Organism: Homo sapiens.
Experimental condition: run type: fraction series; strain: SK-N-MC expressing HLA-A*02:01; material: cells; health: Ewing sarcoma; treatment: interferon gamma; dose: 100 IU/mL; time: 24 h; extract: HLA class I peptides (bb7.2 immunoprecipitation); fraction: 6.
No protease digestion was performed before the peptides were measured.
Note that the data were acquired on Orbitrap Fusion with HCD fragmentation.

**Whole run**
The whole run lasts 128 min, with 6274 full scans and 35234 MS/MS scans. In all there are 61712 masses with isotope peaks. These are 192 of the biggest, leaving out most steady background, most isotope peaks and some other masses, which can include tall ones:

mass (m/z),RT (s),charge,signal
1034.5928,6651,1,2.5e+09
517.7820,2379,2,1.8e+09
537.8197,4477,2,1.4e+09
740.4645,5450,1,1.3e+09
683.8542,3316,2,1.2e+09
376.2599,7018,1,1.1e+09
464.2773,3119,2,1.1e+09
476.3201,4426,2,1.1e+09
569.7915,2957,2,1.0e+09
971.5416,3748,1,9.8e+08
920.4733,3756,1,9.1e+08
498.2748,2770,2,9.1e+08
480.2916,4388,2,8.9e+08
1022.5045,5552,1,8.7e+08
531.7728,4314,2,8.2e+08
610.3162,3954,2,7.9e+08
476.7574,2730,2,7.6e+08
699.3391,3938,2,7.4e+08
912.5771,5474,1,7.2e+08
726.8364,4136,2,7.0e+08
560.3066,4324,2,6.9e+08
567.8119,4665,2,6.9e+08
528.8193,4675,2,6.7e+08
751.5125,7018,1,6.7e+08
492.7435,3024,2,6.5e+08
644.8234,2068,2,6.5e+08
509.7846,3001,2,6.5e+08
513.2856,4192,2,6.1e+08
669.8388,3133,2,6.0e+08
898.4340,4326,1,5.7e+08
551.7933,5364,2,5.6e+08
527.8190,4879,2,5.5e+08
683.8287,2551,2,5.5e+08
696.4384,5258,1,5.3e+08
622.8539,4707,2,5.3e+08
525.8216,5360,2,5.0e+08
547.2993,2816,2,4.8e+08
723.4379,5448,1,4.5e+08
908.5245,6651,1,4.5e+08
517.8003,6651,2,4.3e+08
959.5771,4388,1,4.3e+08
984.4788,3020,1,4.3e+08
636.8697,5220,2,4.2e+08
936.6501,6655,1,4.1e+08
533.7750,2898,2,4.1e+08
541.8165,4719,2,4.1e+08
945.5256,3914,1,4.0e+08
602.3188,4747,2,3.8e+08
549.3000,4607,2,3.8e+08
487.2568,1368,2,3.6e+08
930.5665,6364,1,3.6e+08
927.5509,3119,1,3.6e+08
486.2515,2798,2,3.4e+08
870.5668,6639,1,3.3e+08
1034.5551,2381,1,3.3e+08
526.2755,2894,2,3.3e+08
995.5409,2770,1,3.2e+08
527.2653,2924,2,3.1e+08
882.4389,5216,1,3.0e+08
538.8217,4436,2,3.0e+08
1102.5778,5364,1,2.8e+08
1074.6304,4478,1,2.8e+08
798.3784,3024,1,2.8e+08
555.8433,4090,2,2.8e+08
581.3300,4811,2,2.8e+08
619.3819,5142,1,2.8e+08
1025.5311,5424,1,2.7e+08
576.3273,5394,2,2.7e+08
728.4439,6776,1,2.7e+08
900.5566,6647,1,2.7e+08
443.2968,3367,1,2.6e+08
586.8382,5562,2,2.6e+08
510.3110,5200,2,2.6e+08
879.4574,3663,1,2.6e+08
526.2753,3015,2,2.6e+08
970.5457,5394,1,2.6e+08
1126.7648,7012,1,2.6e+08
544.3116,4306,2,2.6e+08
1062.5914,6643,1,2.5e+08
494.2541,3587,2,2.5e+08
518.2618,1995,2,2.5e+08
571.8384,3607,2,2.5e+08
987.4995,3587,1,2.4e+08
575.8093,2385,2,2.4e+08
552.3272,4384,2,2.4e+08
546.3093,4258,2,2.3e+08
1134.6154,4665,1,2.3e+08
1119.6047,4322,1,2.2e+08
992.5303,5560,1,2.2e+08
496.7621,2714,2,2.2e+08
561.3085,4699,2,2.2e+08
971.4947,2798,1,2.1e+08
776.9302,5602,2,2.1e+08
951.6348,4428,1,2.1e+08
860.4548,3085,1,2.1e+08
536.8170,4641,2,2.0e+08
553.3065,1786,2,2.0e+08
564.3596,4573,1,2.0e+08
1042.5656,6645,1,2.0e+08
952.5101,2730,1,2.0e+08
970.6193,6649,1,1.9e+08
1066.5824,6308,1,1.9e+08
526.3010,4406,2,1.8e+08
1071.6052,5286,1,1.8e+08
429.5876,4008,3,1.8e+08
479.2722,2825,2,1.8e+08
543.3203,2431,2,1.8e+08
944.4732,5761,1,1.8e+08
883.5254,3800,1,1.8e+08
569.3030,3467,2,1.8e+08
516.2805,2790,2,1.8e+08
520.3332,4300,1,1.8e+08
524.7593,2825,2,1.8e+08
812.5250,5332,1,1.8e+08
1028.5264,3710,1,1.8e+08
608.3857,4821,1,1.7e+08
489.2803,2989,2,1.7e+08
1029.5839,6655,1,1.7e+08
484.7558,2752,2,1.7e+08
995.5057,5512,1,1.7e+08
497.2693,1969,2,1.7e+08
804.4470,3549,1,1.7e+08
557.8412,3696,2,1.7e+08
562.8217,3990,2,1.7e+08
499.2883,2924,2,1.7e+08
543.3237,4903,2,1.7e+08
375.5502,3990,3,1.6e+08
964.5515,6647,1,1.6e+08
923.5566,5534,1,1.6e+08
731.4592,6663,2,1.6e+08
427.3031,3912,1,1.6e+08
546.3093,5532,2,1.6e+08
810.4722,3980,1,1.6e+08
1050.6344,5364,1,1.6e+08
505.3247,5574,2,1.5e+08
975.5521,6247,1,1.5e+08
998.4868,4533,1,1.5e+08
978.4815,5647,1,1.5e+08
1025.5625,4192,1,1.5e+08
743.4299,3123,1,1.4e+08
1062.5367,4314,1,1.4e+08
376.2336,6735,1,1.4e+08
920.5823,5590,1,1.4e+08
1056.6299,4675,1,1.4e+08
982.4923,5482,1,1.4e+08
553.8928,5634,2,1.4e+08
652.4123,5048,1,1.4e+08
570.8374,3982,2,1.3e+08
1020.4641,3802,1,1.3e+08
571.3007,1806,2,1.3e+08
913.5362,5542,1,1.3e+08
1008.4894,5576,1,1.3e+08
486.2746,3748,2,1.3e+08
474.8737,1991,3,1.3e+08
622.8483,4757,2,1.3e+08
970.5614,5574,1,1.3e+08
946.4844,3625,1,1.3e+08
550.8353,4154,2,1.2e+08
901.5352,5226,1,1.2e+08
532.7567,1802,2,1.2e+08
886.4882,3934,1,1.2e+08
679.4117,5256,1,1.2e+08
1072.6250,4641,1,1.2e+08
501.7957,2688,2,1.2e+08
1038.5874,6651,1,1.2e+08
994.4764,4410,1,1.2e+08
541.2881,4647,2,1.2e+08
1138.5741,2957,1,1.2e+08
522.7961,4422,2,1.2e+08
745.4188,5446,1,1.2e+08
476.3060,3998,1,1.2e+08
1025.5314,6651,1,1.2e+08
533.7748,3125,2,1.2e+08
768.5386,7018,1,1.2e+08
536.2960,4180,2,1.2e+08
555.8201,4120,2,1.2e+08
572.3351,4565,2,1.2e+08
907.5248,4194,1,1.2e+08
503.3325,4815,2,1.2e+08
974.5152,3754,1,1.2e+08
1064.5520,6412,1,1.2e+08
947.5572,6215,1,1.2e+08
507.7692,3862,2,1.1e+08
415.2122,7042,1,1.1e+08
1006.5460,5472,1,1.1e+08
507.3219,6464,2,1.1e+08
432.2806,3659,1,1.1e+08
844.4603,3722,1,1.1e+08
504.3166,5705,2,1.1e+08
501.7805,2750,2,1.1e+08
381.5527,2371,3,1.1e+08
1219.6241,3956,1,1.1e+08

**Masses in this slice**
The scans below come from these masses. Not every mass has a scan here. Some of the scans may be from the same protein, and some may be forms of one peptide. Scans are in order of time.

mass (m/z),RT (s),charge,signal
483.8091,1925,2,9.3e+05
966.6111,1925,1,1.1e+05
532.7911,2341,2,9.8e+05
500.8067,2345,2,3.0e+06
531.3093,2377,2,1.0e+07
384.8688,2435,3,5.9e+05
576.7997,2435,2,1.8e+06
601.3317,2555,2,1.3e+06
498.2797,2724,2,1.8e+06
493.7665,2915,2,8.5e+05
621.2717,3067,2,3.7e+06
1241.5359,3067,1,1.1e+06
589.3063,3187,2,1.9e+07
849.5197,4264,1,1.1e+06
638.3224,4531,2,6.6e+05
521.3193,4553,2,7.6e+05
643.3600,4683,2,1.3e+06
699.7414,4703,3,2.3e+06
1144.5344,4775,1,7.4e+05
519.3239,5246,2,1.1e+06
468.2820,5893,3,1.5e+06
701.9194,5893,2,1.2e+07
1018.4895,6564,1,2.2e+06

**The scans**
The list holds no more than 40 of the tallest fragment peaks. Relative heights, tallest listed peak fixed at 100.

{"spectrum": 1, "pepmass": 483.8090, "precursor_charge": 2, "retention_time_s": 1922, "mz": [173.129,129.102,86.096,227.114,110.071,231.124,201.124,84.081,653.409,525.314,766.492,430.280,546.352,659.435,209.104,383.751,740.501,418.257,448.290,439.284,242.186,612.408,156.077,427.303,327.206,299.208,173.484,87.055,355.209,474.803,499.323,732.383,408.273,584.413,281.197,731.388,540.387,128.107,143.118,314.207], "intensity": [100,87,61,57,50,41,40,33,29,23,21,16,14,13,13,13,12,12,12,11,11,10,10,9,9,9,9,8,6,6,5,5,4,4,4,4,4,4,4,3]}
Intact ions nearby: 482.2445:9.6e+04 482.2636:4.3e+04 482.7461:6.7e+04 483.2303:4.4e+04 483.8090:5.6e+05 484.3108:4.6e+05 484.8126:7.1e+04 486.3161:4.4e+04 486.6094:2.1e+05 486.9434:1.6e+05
Assigned peaks:
  227.114 y2+ +HA
  355.209 y3+ +K
  525.314 y5+ +GL
  653.409 y6+ +K
  327.206 y6++
  766.492 y7+ +L
  383.751 y7++
  201.124 b2+ +SL
  314.207 b3+ +L
  499.323 b5+ +KG
  612.408 b6+ +L
  740.501 b7+ +K
  439.284 b8++ +H
  209.104 y2-H2O+
  430.280 b8-H2O++
  173.129 a2+
  584.413 a6+
  474.803 prec-H2O++
  242.186 int(LK)
  299.208 int(LKG)
  427.303 int(KGLK)
  84.081 K-NH3 immonium
  86.096 L/I immonium
  110.071 H immonium
Sequence: SLLKGLKHA, confident, 99%
From: Cyclin-dependent kinase 14 (CDK14, O94921) (or a close relative)

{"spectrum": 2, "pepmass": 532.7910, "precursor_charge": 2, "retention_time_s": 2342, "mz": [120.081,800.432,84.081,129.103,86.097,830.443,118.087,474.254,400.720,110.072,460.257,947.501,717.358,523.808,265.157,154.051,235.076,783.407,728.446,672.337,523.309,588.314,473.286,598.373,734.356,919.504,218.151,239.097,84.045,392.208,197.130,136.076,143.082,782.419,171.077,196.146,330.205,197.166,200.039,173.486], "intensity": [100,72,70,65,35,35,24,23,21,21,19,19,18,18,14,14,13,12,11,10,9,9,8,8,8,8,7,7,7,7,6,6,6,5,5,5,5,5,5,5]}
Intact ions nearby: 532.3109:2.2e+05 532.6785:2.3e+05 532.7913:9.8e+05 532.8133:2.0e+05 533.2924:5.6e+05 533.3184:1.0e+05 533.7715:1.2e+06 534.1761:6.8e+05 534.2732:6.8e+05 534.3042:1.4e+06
Assigned peaks:
  118.087 y1+ +V
  265.157 y2+ +F
  598.373 b5+
  800.432 b7+ +SD
  400.720 b7++
  947.501 b8+ +F
  474.254 b8++
  782.419 b7-H2O+
  783.407 b7-NH3+
  392.208 b7-NH3++
  919.504 a8+
  84.045 E-H2O immonium
  84.081 K-NH3 immonium
  86.097 L/I immonium
  120.081 F immonium
Sequence: KLRAESDFV, probable, 90%
From: Ribosomal RNA processing protein 1 homolog B (RRP1B, Q14684)

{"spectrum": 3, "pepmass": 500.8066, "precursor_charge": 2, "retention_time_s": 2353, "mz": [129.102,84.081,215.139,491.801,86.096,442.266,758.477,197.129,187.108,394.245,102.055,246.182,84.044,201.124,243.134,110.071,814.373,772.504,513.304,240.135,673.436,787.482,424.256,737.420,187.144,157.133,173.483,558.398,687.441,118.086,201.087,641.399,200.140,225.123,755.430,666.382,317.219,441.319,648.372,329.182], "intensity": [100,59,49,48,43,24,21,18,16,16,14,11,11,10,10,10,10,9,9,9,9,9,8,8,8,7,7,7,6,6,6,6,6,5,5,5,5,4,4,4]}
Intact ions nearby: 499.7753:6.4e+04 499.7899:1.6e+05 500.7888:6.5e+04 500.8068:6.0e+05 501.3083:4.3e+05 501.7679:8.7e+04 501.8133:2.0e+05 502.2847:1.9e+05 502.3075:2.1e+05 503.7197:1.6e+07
Assigned peaks:
  118.086 y1+ +V
  246.182 y2+ +K
  317.219 y3+ +A
  558.398 y5+ +KL
  687.441 y6+ +E
  758.477 y7+ +A
  243.134 b2+ +EL
  755.430 b7+
  442.266 b8++ +K
  225.123 b2-H2O+
  666.382 b6-H2O+
  737.420 b7-H2O+
  102.055 a1+
  215.139 a2+
  491.801 prec-H2O++
  200.140 int(AK)
  201.087 int(AE)
  329.182 int(AEK)
  441.319 int(KLAK)
  84.044 E-H2O immonium
  84.081 K-NH3 immonium
  86.096 L/I immonium
Sequence: ELAEKLAKV, confident, 99%
From: SH3 domain-binding protein 4 (SH3BP4, Q9P0V3)

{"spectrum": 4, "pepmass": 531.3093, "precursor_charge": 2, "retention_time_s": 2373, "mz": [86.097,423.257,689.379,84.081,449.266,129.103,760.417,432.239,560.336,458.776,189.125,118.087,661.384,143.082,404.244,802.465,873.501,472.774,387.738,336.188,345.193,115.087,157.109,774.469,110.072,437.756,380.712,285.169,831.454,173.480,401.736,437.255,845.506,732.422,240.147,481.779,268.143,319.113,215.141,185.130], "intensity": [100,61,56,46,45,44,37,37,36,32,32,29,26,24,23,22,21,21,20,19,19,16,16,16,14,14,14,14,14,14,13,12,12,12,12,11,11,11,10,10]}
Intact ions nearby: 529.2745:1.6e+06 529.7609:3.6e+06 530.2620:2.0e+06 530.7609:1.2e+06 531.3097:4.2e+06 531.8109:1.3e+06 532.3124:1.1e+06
Assigned peaks:
  118.087 y1+ +V
  189.125 y2+ +A
  285.169 b2+ +RQ
  432.239 b3+ +F
  560.336 b4+ +K
  689.379 b5+ +E
  345.193 b5++
  802.465 b6+ +I
  401.736 b6++
  873.501 b7+ +A
  437.255 b7++
  472.774 b8++ +A
  268.143 b2-NH3+
  336.188 b5-H2O++
  404.244 a3+
  661.384 a5+
  774.469 a6+
  845.506 a7+
  115.087 int(AA-CO)
  143.082 int(AA)
  185.130 int(IA)
  84.081 K-NH3 immonium
  86.097 L/I immonium
Sequence: RQFKEIAAV, confident, 99%
From: COMM domain-containing protein 6 (COMMD6, Q7Z4G1)

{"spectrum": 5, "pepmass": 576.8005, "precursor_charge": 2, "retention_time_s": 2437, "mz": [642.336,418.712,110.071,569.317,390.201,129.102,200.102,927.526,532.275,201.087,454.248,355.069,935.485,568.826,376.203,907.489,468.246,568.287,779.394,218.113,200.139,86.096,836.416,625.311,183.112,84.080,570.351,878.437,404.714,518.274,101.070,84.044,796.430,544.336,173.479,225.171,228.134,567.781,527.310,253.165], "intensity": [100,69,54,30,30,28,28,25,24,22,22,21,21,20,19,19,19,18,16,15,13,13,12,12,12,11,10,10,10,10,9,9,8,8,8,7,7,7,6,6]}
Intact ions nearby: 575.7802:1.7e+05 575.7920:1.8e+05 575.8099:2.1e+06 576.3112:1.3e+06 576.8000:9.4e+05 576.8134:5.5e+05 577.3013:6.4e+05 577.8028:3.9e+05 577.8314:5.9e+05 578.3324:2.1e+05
Assigned peaks:
  218.113 y2+ +QA
  527.310 b4+
  642.336 b5+ +D
  779.394 b6+ +H
  390.201 b6++
  836.416 b7+ +G
  418.712 b7++
  935.485 b8+ +V
  468.246 b8++
  532.275 b9++ +Q
  200.102 y2-H2O+
  201.087 y2-NH3+
  253.165 b2-NH3+
  625.311 b5-NH3+
  907.489 a8+
  568.287 prec-NH3++
  200.139 int(VQ-CO)
  228.134 int(VQ)
  84.044 Q-NH3 immonium
  86.096 L/I immonium
  101.070 Q immonium
  110.071 H immonium
Sequence: RLWADHGVQA, confident, 99%
From: Guanine nucleotide-binding protein G(i) subunit alpha-2 (GNAI2, P04899)

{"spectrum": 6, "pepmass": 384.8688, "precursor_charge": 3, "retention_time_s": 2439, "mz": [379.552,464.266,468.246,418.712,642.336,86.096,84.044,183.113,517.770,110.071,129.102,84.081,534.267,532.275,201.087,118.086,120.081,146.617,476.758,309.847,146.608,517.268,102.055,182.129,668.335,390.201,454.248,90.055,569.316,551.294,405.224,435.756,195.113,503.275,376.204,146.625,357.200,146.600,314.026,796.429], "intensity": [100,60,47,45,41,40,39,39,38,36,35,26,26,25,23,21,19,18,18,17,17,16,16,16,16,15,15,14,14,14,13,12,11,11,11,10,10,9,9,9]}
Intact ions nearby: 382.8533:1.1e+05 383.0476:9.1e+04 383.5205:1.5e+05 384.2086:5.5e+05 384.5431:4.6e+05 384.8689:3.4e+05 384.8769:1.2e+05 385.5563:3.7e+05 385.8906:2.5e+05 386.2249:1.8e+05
The same neutral mass as scan 5, at another charge and at about the same time. The peaks in common include that scan's b5+, b6++, b7++, b8++ and b9++.
Assigned peaks:
  90.055 y1+ +A
  642.336 b5+
  390.201 b6++ +H
  418.712 b7++ +G
  468.246 b8++ +V
  532.275 b9++ +Q
  201.087 y2-NH3+
  84.044 Q-NH3 immonium
  86.096 L/I immonium
  110.071 H immonium
Sequence: RLWADHGVQA, confident, 99%
From: Guanine nucleotide-binding protein G(i) subunit alpha-2 (GNAI2, P04899)

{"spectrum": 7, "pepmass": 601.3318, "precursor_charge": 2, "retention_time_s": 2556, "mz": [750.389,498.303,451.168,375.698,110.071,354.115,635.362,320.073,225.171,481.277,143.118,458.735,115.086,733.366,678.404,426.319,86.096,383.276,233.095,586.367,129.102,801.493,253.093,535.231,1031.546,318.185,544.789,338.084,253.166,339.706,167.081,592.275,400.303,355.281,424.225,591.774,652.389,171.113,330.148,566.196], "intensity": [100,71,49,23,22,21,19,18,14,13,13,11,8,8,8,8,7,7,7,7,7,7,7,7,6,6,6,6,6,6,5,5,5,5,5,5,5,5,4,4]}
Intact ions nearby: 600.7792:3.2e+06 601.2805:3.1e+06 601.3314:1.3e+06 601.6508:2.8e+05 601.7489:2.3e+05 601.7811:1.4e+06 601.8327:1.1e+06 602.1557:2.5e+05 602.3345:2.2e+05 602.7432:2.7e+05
Assigned peaks:
  586.367 y5+
  801.493 y7+ +SK
  1031.546 y9+ +DD
  171.113 b2+ +GL
  143.118 a2+
  86.096 L/I immonium
Sequence: GLDDSKNIARI, probable, 90%
From: 3'-5' exoribonuclease 1 (ERI1, Q8IV48)

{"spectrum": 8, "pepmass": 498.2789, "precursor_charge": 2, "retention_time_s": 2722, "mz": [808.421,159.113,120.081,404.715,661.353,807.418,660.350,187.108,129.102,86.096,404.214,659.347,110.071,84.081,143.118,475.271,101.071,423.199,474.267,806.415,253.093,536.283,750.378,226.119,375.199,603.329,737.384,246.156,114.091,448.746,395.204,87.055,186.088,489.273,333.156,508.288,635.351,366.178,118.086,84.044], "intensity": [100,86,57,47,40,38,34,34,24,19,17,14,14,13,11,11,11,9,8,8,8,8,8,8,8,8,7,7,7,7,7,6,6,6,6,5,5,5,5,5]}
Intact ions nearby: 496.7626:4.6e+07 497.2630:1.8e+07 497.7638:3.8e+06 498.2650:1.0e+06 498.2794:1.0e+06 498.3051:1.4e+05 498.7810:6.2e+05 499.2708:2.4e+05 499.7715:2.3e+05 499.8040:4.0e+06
Assigned peaks:
  118.086 y1+ +V
  423.199 b4+
  536.283 b5+ +I
  635.351 b6+ +V
  750.378 b7+ +D
  808.421 y7-NH3+
  404.715 y7-NH3++
  143.118 a2+
  395.204 a4+
  508.288 a5+
  489.273 prec-H2O++
  366.178 int(LDH)
  84.081 K-NH3 immonium
  86.096 L/I immonium
  110.071 H immonium
Sequence: GLDHIVDKV, confident, 99%
From: Wings apart-like protein homolog (WAPL, Q7Z5K2)
Likely co-fragmented peptide: SVFGQVERA, 2+, precursor 496.76. Ions: b2+ 187.108, y2+ 246.156, y3+ 375.199, y4+ 474.267, y6+ 659.347, y7+ 806.415

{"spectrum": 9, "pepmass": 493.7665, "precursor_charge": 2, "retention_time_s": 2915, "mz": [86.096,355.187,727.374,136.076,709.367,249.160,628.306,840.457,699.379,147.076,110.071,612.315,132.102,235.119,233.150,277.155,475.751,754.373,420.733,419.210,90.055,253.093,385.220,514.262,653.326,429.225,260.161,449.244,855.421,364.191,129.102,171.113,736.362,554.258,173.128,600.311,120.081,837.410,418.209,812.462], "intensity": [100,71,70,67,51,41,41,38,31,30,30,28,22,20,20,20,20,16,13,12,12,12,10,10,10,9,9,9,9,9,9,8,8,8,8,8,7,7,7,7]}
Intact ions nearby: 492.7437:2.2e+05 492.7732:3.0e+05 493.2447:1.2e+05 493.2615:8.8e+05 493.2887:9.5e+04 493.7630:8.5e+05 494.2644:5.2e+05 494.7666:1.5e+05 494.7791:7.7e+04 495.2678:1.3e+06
Assigned peaks:
  90.055 y1+ +A
  147.076 y2+ +G
  260.161 y3+ +L
  385.220 b3+ +RID
  514.262 b4+ +E
  628.306 b5+ +N
  727.374 b6+ +V
  364.191 b6++
  840.457 b7+ +L
  420.733 b7++
  449.244 b8++ +G
  709.367 b6-H2O+
  355.187 b6-H2O++
  600.311 a5+
  699.379 a6+
  812.462 a7+
  171.113 int(LG)
  86.096 L/I immonium
Sequence: RIDENVLGA, confident, 99%
From: Syntaxin-5 (STX5, Q13190)
Likely co-fragmented peptide: SLHDTVTTL, 2+, precursor 493.76. Ions: y1+ 132.102, y2+ 233.150, b5+ 554.258, b6+ 653.326, b7+ 754.373, b8+ 855.421

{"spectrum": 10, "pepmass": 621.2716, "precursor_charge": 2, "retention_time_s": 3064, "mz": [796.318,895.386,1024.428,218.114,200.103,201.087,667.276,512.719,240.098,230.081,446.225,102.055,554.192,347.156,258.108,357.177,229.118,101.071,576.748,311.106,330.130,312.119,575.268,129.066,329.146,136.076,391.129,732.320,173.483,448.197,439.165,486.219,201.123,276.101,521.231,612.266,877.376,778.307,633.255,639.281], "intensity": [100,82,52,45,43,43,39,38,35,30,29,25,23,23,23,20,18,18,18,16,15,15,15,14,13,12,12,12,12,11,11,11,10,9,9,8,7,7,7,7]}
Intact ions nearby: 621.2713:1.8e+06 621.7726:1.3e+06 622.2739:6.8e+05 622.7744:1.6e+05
Assigned peaks:
  218.114 y2+ +QA
  347.156 y3+ +E
  446.225 y4+ +V
  575.268 y5+ +E
  311.106 b2+ +YM(ox)
  439.165 b3+ +Q
  554.192 b4+ +D
  667.276 b5+ +L
  796.318 b6+ +E
  895.386 b7+ +V
  1024.428 b8+ +E
  200.103 y2-H2O+
  201.087 y2-NH3+
  329.146 y3-H2O+
  330.130 y3-NH3+
  732.320 b6-CH4SO+
  778.307 b6-H2O+
  877.376 b7-H2O+
  639.281 a5+
  612.266 prec-H2O++
  201.123 int(DL-CO)
  229.118 int(DL)
  240.098 int(EQ-H2O)
  258.108 int(EQ)
  276.101 int(M(ox)Q)
  357.177 int(QDL)
  391.129 int(M(ox)QD)
  486.219 int(QDLE)
  101.071 Q immonium
  102.055 E immonium
  136.076 Y immonium
Sequence: YM(ox)QDLEVEQA, confident, 99%
From: Interferon regulatory factor 1 (IRF1, P10914)

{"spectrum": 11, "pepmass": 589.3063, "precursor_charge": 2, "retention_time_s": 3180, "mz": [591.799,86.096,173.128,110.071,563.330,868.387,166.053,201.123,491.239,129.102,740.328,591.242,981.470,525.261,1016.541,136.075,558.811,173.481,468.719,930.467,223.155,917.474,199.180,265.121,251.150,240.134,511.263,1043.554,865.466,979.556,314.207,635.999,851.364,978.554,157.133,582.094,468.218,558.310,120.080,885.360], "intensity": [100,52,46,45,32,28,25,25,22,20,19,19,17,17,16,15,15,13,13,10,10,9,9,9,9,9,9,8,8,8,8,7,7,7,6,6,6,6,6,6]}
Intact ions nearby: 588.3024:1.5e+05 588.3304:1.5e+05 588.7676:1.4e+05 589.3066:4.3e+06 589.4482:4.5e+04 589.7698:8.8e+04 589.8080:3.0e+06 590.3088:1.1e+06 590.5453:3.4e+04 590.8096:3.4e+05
Assigned peaks: nothing assigned
Sequence: unknown

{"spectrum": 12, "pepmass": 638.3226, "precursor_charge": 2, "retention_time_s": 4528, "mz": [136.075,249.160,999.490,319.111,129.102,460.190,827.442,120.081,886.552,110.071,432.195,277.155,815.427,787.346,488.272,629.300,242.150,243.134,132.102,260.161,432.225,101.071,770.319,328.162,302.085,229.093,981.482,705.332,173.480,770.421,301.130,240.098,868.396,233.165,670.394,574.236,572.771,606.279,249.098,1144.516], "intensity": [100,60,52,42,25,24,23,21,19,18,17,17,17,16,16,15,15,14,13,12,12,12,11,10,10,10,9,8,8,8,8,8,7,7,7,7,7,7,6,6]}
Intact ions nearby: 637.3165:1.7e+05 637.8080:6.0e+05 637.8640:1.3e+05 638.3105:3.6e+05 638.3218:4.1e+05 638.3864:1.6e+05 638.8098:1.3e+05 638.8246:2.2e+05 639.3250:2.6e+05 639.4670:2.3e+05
Assigned peaks:
  132.102 y1+ +I
  432.225 y3+ +HY
  770.421 y6+ +PLQ
  827.442 y7+ +G
  999.490 y9+ +GD
  277.155 b2+ +YL
  981.482 b9+
  572.771 b10++ +Y
  249.160 a2+
  242.150 int(LQ)
  301.130 int(HY)
  101.071 Q immonium
  110.071 H immonium
  136.075 Y immonium
Sequence: YLGDGPLQHYI, confident, 99%
From: Nicastrin (NCSTN, Q92542)

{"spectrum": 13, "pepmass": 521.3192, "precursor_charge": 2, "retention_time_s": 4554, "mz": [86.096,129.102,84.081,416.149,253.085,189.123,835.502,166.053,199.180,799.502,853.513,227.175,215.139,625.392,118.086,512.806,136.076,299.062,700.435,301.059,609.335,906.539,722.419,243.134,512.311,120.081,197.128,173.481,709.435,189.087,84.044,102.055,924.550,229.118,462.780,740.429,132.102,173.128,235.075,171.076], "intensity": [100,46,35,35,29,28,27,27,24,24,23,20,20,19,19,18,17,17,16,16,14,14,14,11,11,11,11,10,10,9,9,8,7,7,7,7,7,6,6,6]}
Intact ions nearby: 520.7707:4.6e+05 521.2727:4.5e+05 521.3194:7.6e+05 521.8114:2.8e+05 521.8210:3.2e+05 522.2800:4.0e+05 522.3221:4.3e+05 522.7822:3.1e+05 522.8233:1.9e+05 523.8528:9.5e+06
Assigned peaks:
  118.086 y1+ +V
  189.123 y2+ +A
  700.435 y6+
  799.502 y7+ +V
  243.134 b2+ +EL
  740.429 b6+
  853.513 b7+ +I
  924.550 b8+ +A
  462.780 b8++
  609.335 b5-H2O+
  722.419 b6-H2O+
  835.502 b7-H2O+
  906.539 b8-H2O+
  102.055 a1+
  215.139 a2+
  512.311 prec-H2O++
  512.806 prec-NH3++
  199.180 int(LI-CO)
  227.175 int(LI)
  229.118 int(VE)
  84.044 E-H2O immonium
  86.096 L/I immonium
Sequence: ELVERLIAV, confident, 99%
From: sn-1-specific diacylglycerol lipase ABHD11 (ABHD11, Q8NFV4)

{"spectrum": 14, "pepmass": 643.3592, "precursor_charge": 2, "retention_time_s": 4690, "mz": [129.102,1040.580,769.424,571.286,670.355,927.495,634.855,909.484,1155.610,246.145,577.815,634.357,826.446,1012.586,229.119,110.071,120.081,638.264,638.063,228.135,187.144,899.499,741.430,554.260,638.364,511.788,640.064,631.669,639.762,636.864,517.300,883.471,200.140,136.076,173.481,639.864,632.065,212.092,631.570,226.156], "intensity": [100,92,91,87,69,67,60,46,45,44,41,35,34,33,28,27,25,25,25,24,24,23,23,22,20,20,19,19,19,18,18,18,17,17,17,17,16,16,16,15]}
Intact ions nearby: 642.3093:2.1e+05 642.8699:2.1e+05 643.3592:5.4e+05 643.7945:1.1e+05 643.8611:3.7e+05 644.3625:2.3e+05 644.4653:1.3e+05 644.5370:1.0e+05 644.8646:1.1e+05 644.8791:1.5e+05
Assigned peaks:
  246.145 y2+ +NL
  517.300 y5+ +GTL
  571.286 b5+
  670.355 b6+ +V
  769.424 b7+ +V
  826.446 b8+ +G
  927.495 b9+ +T
  1040.580 b10+ +L
  577.815 b11++ +N
  228.135 y2-H2O+
  229.119 y2-NH3+
  554.260 b5-NH3+
  909.484 b9-H2O+
  511.788 b10-H2O++
  741.430 a7+
  899.499 a9+
  1012.586 a10+
  634.357 prec-H2O++
  634.855 prec-NH3++
Sequence: RLGEDVVGTLNL, confident, 99%
From: RAB6A-GEF complex partner protein 2 (RGP1, Q92546)

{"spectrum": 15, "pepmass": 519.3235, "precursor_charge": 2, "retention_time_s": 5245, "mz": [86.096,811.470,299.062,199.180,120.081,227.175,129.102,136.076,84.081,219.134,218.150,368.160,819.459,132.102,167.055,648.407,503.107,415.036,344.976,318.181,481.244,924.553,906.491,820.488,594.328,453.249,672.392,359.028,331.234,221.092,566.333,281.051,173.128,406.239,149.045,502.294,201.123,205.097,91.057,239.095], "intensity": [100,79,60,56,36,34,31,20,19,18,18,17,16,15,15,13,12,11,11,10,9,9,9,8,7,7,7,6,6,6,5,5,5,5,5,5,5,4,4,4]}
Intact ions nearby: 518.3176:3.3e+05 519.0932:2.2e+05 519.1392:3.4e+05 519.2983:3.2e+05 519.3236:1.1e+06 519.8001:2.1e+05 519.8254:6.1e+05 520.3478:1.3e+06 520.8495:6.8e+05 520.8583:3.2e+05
Assigned peaks:
  218.150 y2+ +KA
  331.234 y3+ +I
  648.407 y6+ +GFL
  811.470 y7+ +Y
  406.239 y7++
  924.553 y8+ +L
  227.175 b2+ +LL
  594.328 b5+ +YGF
  201.123 y2-NH3+
  199.180 a2+
  566.333 a5+
  205.097 int(GF)
  221.092 int(YG)
  318.181 int(GFL)
  368.160 int(YGF)
  481.244 int(LYGF)
  84.081 K-NH3 immonium
  86.096 L/I immonium
  120.081 F immonium
  136.076 Y immonium
Sequence: LLYGFLIKA, confident, 99%
From: Nicastrin (NCSTN, Q92542)

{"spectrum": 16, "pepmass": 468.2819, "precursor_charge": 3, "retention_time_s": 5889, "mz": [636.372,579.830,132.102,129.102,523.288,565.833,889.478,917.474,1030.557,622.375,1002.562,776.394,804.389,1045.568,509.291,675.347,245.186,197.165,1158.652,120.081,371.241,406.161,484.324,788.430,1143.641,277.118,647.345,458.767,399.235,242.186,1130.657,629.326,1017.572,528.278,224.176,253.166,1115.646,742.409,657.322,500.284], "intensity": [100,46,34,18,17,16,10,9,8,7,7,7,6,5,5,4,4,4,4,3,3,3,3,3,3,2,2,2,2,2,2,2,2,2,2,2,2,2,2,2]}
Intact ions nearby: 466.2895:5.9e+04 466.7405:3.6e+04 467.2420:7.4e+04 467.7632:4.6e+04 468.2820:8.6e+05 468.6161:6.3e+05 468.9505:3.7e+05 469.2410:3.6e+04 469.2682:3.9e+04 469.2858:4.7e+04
Assigned peaks:
  132.102 y1+ +L
  245.186 y2+ +L
  242.186 b2+ +KL
  647.345 b5+ +FEE
  458.767 b7++ +IR
  1045.568 b8+ +E
  523.288 b8++
  1158.652 b9+ +I
  579.830 b9++
  636.372 b10++ +L
  1143.641 y9-H2O+
  224.176 b2-H2O+
  371.241 b3-H2O+
  500.284 b4-H2O+
  629.326 b5-H2O+
  742.409 b6-H2O+
  1017.572 a8+
  1130.657 a9+
  277.118 int(FE)
  399.235 int(EIR)
  406.161 int(FEE)
  528.278 int(EEIR)
  120.081 F immonium
Sequence: KLFEEIREILL, confident, 99%
From: T-complex protein 11-like protein 2 (TCP11L2, Q8N4U5)

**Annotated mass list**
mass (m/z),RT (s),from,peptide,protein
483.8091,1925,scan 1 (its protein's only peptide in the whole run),SLLKGLKHA,CDK14 (or a close relative) (rests on one peptide)
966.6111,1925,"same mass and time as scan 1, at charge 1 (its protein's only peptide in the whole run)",SLLKGLKHA,CDK14 (or a close relative) (rests on one peptide)
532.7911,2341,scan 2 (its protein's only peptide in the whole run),KLRAESDFV,RRP1B (rests on one peptide)
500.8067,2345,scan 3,ELAEKLAKV,SH3BP4
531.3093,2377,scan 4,RQFKEIAAV,COMMD6
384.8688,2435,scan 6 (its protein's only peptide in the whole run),RLWADHGVQA,GNAI2 (rests on one peptide)
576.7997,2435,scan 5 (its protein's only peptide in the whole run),RLWADHGVQA,GNAI2 (rests on one peptide)
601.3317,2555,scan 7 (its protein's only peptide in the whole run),GLDDSKNIARI,ERI1 (rests on one peptide)
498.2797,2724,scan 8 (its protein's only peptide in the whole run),GLDHIVDKV,WAPL (rests on one peptide)
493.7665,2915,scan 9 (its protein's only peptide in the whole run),RIDENVLGA,STX5 (rests on one peptide)
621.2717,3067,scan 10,YM(ox)QDLEVEQA,IRF1
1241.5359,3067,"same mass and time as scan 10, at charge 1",YM(ox)QDLEVEQA,IRF1
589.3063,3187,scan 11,unknown,-
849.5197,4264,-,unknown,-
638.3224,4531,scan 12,YLGDGPLQHYI,NCSTN
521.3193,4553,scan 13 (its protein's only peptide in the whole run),ELVERLIAV,ABHD11 (rests on one peptide)
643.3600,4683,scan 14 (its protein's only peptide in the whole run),RLGEDVVGTLNL,RGP1 (rests on one peptide)
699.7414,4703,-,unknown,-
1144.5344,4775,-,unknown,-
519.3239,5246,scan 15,LLYGFLIKA,NCSTN
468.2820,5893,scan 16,KLFEEIREILL,TCP11L2
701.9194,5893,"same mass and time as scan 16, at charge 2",KLFEEIREILL,TCP11L2
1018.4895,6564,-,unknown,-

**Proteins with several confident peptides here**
- Scans 12 and 15: 2 peptides of Nicastrin (NCSTN, Q92542). These scans cover residues 521-529 and 545-555 of its 709 residues.